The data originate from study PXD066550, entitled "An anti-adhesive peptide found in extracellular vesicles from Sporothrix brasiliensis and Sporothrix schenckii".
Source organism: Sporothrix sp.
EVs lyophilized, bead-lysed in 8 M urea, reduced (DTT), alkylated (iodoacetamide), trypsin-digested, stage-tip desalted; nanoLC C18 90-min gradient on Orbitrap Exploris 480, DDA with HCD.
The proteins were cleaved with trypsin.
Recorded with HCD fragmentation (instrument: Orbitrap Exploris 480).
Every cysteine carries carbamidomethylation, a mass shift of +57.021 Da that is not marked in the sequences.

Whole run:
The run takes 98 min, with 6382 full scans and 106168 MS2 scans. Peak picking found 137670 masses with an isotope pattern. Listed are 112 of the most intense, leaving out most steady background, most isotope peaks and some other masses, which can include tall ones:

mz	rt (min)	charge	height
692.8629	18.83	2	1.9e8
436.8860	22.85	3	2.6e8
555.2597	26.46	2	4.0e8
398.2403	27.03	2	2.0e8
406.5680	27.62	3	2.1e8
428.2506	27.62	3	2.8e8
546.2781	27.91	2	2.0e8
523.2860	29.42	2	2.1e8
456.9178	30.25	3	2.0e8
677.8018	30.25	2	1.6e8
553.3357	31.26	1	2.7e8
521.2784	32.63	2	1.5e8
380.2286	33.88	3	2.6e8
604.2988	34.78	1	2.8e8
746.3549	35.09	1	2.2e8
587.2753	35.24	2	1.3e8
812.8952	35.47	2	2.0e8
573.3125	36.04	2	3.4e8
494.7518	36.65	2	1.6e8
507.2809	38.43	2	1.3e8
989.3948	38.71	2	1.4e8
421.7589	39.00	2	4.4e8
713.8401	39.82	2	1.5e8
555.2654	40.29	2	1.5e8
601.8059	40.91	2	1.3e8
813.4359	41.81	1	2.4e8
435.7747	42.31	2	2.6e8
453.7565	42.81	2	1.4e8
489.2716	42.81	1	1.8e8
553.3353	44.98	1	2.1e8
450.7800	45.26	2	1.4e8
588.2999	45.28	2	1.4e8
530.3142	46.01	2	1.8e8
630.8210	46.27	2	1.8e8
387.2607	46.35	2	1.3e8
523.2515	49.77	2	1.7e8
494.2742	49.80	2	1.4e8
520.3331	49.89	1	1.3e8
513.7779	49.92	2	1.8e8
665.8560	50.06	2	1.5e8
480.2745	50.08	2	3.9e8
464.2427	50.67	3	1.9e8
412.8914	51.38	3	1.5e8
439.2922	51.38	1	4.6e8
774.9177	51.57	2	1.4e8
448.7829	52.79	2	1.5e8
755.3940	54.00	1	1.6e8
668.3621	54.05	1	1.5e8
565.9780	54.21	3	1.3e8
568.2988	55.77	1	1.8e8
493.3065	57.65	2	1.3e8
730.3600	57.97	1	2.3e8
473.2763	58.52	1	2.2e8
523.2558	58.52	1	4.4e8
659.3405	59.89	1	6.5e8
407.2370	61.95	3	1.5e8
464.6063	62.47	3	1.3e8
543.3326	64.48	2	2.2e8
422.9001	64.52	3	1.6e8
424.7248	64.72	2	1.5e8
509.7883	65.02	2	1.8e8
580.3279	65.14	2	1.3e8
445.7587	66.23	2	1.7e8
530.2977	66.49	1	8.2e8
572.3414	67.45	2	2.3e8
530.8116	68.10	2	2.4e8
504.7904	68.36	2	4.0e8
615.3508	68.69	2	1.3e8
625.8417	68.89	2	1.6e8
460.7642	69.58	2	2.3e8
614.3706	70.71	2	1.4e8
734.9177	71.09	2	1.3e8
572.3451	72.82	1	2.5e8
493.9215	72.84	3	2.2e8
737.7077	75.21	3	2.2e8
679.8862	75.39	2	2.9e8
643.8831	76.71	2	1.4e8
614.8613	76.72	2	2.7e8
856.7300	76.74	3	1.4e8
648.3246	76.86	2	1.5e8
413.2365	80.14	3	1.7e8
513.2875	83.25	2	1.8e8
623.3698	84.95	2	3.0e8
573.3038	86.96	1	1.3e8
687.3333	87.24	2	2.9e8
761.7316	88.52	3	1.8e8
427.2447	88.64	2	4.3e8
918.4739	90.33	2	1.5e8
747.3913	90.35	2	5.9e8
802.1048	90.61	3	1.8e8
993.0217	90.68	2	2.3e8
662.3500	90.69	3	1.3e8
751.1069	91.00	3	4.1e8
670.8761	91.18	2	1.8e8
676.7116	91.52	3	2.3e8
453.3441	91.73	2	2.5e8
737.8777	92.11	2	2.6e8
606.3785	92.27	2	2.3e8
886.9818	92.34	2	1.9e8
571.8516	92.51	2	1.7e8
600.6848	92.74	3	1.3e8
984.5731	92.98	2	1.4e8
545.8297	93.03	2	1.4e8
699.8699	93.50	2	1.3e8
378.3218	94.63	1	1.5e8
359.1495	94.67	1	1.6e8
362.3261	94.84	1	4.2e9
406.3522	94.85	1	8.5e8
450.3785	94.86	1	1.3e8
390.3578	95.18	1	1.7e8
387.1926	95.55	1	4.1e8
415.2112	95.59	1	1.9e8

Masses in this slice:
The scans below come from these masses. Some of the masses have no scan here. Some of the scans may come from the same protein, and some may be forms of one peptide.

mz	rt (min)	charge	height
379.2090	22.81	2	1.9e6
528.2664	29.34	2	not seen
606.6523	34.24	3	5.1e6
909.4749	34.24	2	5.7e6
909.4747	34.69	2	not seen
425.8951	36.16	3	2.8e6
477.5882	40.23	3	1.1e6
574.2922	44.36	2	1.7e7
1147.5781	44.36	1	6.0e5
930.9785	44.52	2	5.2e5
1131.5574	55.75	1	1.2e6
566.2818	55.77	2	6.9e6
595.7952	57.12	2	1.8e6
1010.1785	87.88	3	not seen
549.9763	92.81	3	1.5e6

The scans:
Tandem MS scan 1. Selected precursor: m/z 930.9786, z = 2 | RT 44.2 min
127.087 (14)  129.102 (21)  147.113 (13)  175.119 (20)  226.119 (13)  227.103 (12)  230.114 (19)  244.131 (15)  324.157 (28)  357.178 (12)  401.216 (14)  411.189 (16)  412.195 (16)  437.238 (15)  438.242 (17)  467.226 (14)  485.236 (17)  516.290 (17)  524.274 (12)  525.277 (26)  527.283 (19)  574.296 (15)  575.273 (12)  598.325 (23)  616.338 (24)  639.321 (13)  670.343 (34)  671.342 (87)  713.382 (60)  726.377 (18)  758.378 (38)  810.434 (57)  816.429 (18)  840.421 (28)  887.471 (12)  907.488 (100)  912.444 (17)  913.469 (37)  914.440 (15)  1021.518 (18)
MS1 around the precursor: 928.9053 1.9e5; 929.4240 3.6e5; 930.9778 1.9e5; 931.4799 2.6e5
Peak identities: y1+ (147.113) | y7+ (713.382) | y8+ (810.434) | y9+ (907.488) | b8+ (840.421) | y1-H2O+ (129.102) | y6-H2O+ (598.325) | y16-H2O++ (816.429) | int PTAS (357.178) | int PTASQ (485.236)
Candidates:
1. [Carbamyl]-APTASQIQNPPPPPSSTK (35%)
2. other (65%)

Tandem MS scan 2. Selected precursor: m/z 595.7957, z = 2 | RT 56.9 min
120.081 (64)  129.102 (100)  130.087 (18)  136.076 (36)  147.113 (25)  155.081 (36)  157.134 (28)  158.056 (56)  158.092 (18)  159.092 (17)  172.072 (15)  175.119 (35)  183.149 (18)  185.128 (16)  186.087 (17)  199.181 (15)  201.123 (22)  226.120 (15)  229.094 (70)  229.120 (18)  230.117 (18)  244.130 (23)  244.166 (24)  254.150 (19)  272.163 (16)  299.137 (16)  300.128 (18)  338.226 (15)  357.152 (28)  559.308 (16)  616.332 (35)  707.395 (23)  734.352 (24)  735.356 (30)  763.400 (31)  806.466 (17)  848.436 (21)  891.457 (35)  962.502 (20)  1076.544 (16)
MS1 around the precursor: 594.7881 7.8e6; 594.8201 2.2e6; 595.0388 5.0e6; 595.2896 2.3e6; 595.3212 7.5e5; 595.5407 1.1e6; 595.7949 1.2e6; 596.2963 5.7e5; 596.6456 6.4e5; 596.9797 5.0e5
Peak identities: y1+ (147.113) | y5+ (559.308) | y6+ (616.332) | y7+ (763.400) | y9+ (891.457) | y10+ (962.502) | b1+ (158.056) | b2+ (229.094) | b3+ (300.128) | b4+ (357.152) | y1-H2O+ (129.102) | y1-NH3+ (130.087) | Imm-F (120.081)
Candidates:
1. [Carbamyl]-NAAGAFGPDLSK (90%)

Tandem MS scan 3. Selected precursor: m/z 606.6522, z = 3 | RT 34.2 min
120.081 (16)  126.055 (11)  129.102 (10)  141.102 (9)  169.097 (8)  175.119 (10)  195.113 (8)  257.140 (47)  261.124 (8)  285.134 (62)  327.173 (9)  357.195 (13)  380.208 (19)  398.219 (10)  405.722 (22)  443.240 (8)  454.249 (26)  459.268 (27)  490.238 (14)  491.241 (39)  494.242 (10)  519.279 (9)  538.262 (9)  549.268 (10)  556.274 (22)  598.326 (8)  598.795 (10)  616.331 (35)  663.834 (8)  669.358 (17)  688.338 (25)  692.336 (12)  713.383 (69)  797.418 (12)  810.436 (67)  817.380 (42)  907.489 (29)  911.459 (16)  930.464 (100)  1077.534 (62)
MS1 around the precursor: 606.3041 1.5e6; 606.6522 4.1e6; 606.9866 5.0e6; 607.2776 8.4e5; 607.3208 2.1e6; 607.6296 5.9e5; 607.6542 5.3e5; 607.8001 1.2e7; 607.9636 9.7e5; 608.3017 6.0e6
Peak identities: y5+ (519.279) | y6+ (616.331) | y7+ (713.383) | y7++ (357.195) | y8+ (810.436) | y8++ (405.722) | y9+ (907.489) | y9++ (454.249) | b2+ (169.097) | b6+ (556.274) | b7+ (669.358) | b8+ (797.418) | b9+ (911.459) | y1-H2O+ (129.102) | y6-H2O+ (598.326) | b6-H2O+ (538.262) | a2+ (141.102)
Candidates:
1. APTASQIQNPPPPPSSTK (99%)

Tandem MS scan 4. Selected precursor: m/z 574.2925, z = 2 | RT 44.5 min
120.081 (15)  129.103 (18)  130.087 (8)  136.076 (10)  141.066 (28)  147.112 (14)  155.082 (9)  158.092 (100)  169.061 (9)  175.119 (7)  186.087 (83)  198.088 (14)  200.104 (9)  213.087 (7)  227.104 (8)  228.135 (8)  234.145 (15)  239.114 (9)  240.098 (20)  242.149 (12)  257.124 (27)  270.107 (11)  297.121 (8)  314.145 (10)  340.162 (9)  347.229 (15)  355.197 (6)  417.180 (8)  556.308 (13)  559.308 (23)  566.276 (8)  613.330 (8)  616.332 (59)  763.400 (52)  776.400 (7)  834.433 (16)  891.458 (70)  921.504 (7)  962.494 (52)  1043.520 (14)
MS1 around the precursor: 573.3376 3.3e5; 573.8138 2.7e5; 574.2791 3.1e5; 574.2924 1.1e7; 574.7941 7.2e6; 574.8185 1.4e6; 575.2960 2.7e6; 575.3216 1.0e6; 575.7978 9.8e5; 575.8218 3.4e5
Relative to scan 2, this peptide measures about 43.01 Da lighter. Recurring here: scan 2's y1+, y5+, y6+, y7+, y9+ and y10+. Moved by the same mass: that scan's b2+ to 186.087, b3+ to 257.124, b4+ to 314.145.
Peak identities: y1+ (147.112) | y2+ (234.145) | y3+ (347.229) | y5+ (559.308) | y6+ (616.332) | y7+ (763.400) | y8+ (834.433) | y9+ (891.458) | y10+ (962.494) | b2+ (186.087) | b3+ (257.124) | b4+ (314.145) | y1-H2O+ (129.103) | y1-NH3+ (130.087) | b2-NH3+ (169.061) | b3-H2O+ (239.114) | b3-NH3+ (240.098) | b4-NH3+ (297.121) | a2+ (158.092) | int GP (155.082) | int AAG (200.104) | int PD (213.087) | int GPD (270.107) | int FGPD (417.180) | Imm-F (120.081)
Candidates:
1. NAAGAFGPDLSK (99%)

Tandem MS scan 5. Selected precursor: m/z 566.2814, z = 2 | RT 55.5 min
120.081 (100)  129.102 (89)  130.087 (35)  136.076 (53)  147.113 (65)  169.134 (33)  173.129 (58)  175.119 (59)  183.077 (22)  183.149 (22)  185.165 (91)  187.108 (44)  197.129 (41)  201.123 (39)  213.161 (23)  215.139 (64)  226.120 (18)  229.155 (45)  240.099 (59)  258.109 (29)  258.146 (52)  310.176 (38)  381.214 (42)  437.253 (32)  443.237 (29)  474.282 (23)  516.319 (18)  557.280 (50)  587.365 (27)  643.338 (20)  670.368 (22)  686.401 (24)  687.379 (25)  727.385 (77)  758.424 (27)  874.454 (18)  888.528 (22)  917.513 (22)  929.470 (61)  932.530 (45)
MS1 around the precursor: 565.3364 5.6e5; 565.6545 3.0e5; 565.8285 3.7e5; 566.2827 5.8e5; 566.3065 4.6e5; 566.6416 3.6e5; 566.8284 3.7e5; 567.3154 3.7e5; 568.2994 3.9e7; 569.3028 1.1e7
Peak identities: y1+ (175.119) | y5+ (443.237) | y6+ (557.280) | y7+ (670.368) | y8+ (727.385) | y9+ (874.454) | b3+ (258.109) | b2-H2O+ (183.077) | b3-H2O+ (240.099) | Imm-F (120.081)
Candidates:
1. [Acetyl]-ASGFGLNGGPGR (99%)

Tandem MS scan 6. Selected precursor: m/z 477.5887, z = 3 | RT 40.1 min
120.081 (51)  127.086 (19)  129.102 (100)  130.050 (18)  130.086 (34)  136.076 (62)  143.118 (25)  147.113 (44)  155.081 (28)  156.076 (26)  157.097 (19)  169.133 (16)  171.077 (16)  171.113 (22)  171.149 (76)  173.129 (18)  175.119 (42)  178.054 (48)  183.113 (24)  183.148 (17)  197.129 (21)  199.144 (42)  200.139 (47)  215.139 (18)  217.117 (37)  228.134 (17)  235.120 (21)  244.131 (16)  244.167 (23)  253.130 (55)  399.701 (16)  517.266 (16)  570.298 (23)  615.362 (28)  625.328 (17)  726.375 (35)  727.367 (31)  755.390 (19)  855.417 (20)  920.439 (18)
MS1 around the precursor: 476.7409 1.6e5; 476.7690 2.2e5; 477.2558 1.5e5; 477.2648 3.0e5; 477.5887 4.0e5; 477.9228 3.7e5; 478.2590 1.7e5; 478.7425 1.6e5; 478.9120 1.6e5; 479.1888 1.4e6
Peak identities: y1+ (147.113) | y8+ (920.439) | y9++ (517.266) | b2+ (228.134) | y1-H2O+ (129.102) | y1-NH3+ (130.086) | a2+ (200.139)
Candidates:
1. NLGLLGKDEDTQK (90%)

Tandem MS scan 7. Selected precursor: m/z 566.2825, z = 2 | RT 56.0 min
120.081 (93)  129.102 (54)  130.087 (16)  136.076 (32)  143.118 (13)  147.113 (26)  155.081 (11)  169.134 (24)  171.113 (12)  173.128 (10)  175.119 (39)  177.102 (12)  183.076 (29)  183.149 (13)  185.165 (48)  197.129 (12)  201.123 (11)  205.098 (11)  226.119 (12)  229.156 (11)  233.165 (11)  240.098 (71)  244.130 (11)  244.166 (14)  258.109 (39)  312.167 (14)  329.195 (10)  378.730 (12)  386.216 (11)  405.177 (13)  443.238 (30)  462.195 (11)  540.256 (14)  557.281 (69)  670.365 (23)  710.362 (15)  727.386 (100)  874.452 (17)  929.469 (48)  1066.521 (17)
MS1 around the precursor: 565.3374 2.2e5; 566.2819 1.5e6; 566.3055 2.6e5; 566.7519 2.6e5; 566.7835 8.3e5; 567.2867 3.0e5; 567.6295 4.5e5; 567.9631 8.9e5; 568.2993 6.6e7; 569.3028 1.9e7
Same precursor as scan 5. Shared peaks include that scan's b3+, y1+, y5+, y6+, y7+, y8+ and y9+.
Peak identities: y1+ (175.119) | y3+ (329.195) | y4+ (386.216) | y5+ (443.238) | y6+ (557.281) | y7+ (670.365) | y8+ (727.386) | y9+ (874.452) | b3+ (258.109) | b4+ (405.177) | b5+ (462.195) | y3-NH3+ (312.167) | y6-NH3+ (540.256) | y8-NH3+ (710.362) | b2-H2O+ (183.076) | b3-H2O+ (240.098) | int GL-CO (143.118) | int GP (155.081) | int GL (171.113) | int GF-CO (177.102) | int GF (205.098) | Imm-F (120.081)
Candidates:
1. [Acetyl]-ASGFGLNGGPGR (99%)

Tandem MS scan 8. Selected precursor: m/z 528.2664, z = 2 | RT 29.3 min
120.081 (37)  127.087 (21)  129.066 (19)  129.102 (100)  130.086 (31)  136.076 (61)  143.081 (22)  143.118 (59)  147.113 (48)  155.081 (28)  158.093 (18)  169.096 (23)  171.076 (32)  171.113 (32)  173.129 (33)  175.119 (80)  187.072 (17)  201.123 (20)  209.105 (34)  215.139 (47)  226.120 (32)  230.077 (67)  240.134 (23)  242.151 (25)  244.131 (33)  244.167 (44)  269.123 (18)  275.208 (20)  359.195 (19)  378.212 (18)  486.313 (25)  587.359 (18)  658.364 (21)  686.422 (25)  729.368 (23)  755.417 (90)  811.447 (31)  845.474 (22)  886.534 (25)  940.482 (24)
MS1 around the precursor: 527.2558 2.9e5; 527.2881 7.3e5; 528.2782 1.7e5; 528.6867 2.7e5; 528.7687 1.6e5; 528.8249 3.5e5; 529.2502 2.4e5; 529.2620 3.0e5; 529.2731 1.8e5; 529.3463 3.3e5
Peak identities: y1+ (175.119) | y6+ (658.364) | y7+ (755.417) | y7++ (378.212) | b2+ (230.077) | y1-NH3+ (158.093) | int AAP (240.134)
Candidates:
1. [Carbamyl]-DAAPNAGQIR (30%)
2. other (70%)

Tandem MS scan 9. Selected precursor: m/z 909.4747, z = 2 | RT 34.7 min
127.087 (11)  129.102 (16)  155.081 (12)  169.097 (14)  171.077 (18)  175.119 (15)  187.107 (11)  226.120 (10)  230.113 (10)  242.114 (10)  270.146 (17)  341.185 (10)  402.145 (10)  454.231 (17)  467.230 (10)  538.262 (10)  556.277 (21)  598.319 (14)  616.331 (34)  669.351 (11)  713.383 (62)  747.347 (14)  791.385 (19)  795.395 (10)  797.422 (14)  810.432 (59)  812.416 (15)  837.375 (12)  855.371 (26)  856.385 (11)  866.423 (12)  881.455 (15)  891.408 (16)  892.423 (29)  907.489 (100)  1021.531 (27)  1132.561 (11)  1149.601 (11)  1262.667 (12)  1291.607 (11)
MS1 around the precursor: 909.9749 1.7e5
The same neutral mass as scan 3, in a different charge state. Recurring here: that scan's b2+, b6+, b7+, b8+, y6+, y7+, y8+ and y9+.
Peak identities: y6+ (616.331) | y7+ (713.383) | y8+ (810.432) | y9+ (907.489) | y10+ (1021.531) | y11+ (1149.601) | y12+ (1262.667) | b2+ (169.097) | b3+ (270.146) | b4+ (341.185) | b6+ (556.277) | b7+ (669.351) | b8+ (797.422) | y1-H2O+ (129.102) | y6-H2O+ (598.319) | y11-NH3+ (1132.561) | b6-H2O+ (538.262)
Candidates:
1. APTASQIQNPPPPPSSTK (99%)

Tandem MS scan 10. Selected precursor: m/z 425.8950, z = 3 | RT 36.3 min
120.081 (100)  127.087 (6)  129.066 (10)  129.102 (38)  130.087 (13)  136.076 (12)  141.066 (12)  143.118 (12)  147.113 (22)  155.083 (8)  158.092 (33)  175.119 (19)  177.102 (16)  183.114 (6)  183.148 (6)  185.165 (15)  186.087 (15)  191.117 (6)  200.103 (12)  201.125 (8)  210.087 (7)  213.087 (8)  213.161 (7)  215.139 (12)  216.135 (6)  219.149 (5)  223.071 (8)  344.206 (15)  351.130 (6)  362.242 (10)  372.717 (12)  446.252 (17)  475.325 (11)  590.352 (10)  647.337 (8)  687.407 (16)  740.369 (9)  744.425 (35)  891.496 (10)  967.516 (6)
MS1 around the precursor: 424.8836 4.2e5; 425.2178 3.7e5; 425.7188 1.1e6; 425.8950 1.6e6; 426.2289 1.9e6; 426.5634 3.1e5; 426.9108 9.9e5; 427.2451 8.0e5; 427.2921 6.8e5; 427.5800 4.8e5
Against scan 4, this peptide measures about 128.09 Da heavier. Shared peaks include that scan's b2+ and y1+. Moved by the same mass: scan 4's y2+ to 362.242 (y3+ here), y3+ to 475.325 (y4+ here), y5+ to 687.407 (y6+ here), y6+ to 744.425 (y7+ here), y7+ to 891.496 (y8+ here).
Peak identities: y1+ (147.113) | y3+ (362.242) | y4+ (475.325) | y5+ (590.352) | y6+ (687.407) | y6++ (344.206) | y7+ (744.425) | y7++ (372.717) | y8+ (891.496) | y8++ (446.252) | b2+ (186.087) | y1-H2O+ (129.102) | y1-NH3+ (130.087) | a2+ (158.092) | int GP-CO (127.087) | int AG (129.066) | int GP (155.083) | int LS-H2O (183.114) | int AAG (200.103) | int LS (201.125) | int PD (213.087) | int SK (216.135) | Imm-F (120.081)
Candidates:
1. NAAGAFGPDLSKK (99%)

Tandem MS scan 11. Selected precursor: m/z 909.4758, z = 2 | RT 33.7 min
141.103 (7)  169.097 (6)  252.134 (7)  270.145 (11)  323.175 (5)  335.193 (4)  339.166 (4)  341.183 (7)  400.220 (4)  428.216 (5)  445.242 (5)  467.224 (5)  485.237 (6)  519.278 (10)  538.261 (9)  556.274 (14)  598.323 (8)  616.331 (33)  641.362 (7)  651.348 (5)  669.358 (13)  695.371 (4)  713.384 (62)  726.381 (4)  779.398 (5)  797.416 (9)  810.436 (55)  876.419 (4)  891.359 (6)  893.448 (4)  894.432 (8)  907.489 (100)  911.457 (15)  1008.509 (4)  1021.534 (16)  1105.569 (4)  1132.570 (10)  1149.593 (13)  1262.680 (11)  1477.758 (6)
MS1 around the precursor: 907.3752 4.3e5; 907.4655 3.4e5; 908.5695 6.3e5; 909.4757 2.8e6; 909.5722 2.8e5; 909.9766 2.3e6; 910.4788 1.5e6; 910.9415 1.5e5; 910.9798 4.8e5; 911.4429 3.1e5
Same precursor as scan 9. Recurring here: scan 9's b8+, y6+, y7+, y8+, y9+, y10+, y11+ and y12+.
Peak identities: y3+ (335.193) | y5+ (519.278) | y6+ (616.331) | y7+ (713.384) | y8+ (810.436) | y9+ (907.489) | y10+ (1021.534) | y11+ (1149.593) | y12+ (1262.680) | y14+ (1477.758) | b2+ (169.097) | b3+ (270.145) | b4+ (341.183) | b5+ (428.216) | b6+ (556.274) | b7+ (669.358) | b8+ (797.416) | b9+ (911.457) | b10+ (1008.509) | b11+ (1105.569) | y6-H2O+ (598.323) | y7-H2O+ (695.371) | y9-H2O++ (445.242) | y11-NH3+ (1132.570) | b3-H2O+ (252.134) | b4-H2O+ (323.175) | b6-H2O+ (538.261) | b7-H2O+ (651.348) | b9-H2O+ (893.448) | b9-NH3+ (894.432) | a2+ (141.103) | a5+ (400.220) | a7+ (641.362) | int PTASQ (485.237)
Candidates:
1. APTASQIQNPPPPPSSTK (98%)

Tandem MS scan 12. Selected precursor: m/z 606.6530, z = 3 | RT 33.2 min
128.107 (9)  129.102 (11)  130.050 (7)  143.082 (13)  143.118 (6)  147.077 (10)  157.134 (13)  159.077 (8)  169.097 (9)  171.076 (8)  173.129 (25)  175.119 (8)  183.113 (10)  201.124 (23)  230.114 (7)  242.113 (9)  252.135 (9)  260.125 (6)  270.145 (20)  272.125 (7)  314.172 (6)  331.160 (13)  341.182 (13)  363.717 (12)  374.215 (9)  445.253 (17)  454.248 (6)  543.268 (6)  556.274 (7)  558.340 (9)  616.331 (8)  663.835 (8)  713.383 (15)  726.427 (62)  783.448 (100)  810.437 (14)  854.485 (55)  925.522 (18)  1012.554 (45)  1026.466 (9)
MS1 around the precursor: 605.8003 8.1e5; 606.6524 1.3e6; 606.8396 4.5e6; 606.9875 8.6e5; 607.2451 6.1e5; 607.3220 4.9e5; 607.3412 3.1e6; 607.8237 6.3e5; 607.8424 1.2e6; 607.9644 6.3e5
The same neutral mass as scan 11, in a different charge state. Shared peaks include that scan's b2+, b3+, b4+, b6+, y6+, y7+ and y8+.
Peak identities: y6+ (616.331) | y7+ (713.383) | y8+ (810.437) | y9++ (454.248) | b2+ (169.097) | b3+ (270.145) | b4+ (341.182) | b6+ (556.274) | y1-H2O+ (129.102) | b3-H2O+ (252.135)
Candidates:
1. APTASQIQNPPPPPSSTK (90%)

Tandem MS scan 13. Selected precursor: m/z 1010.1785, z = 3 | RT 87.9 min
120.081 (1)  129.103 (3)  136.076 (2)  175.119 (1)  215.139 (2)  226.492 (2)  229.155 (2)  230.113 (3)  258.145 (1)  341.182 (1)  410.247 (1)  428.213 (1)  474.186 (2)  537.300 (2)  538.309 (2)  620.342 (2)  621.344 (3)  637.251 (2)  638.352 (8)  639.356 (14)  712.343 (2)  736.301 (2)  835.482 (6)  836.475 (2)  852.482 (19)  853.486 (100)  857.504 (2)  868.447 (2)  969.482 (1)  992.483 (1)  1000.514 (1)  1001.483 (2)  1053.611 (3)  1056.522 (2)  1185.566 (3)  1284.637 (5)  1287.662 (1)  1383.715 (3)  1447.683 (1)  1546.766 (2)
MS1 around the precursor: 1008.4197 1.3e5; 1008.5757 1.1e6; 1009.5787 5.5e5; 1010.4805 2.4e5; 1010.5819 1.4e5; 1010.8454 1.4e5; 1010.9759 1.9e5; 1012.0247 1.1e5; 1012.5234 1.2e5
Peak identities: no ion series assigned
Candidates: no confident match

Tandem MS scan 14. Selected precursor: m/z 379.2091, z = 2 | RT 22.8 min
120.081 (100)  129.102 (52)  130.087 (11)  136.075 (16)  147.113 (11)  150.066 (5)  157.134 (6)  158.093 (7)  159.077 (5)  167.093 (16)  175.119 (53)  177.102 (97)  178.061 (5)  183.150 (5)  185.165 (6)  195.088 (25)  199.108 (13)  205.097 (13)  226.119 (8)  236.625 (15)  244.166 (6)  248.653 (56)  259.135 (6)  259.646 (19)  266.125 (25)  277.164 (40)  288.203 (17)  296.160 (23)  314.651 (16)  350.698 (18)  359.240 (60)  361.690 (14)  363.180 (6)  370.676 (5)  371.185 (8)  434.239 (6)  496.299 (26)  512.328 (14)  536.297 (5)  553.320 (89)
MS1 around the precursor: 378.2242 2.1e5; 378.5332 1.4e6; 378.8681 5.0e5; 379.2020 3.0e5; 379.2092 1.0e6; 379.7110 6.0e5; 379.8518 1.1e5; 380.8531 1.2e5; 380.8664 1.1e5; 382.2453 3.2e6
Peak identities: y1+ (175.119) | y2+ (288.203) | y3+ (359.240) | y4+ (496.299) | y4++ (248.653) | y5+ (553.320) | y5++ (277.164) | y6++ (350.698) | b2+ (205.097) | y1-NH3+ (158.093) | y5-NH3+ (536.297) | a2+ (177.102) | int GH-CO (167.093) | int GH (195.088) | int GHA (266.125) | Imm-F (120.081)
Candidates:
1. GFGHALR (99%)

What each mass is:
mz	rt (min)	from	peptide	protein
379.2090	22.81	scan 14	GFGHALR	LSP1
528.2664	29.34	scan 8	[Carbamyl]-DAAPNAGQIR (only a guess)	NADH dehydrogenase [ubiquinone] iron-sulfur protein 5 (A0ABP0DFI5), if the peptide is right
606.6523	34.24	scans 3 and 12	APTASQIQNPPPPPSSTK	LSP1
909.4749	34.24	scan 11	APTASQIQNPPPPPSSTK	LSP1
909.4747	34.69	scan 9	APTASQIQNPPPPPSSTK	LSP1
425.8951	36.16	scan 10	NAAGAFGPDLSKK	LSP1
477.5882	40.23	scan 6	NLGLLGKDEDTQK	NADH dehydrogenase [ubiquinone] iron-sulfur protein 5 (A0ABP0DFI5)
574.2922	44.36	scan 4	NAAGAFGPDLSK	LSP1
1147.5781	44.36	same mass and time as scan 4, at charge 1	NAAGAFGPDLSK	LSP1
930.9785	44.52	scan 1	[Carbamyl]-APTASQIQNPPPPPSSTK (only a guess)	LSP1, if the peptide is right
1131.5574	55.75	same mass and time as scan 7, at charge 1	[Acetyl]-ASGFGLNGGPGR	NADH dehydrogenase [ubiquinone] iron-sulfur protein 5 (A0ABP0DFI5)
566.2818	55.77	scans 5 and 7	[Acetyl]-ASGFGLNGGPGR	NADH dehydrogenase [ubiquinone] iron-sulfur protein 5 (A0ABP0DFI5)
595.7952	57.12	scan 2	[Carbamyl]-NAAGAFGPDLSK	LSP1
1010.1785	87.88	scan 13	unknown	-
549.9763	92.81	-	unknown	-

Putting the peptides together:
- Scans 2, 3, 4, 9, 10, 11, 12 and 14: 4 peptides of Lipid-binding protein (LSP1, A0ABP0BKD6, Sporothrix eucalyptigena). These scans cover residues 12-29, 38-44 and 46-58 of its 361 residues. Scan 1 may belong here too.
- Scans 5, 6 and 7: 2 peptides of NADH dehydrogenase [ubiquinone] iron-sulfur protein 5 (SEPCBS119000_002314, A0ABP0DFI5, Sporothrix epigloea). These scans cover residues 2-13 and 87-99 of its 104 residues. Scan 8 may belong here too.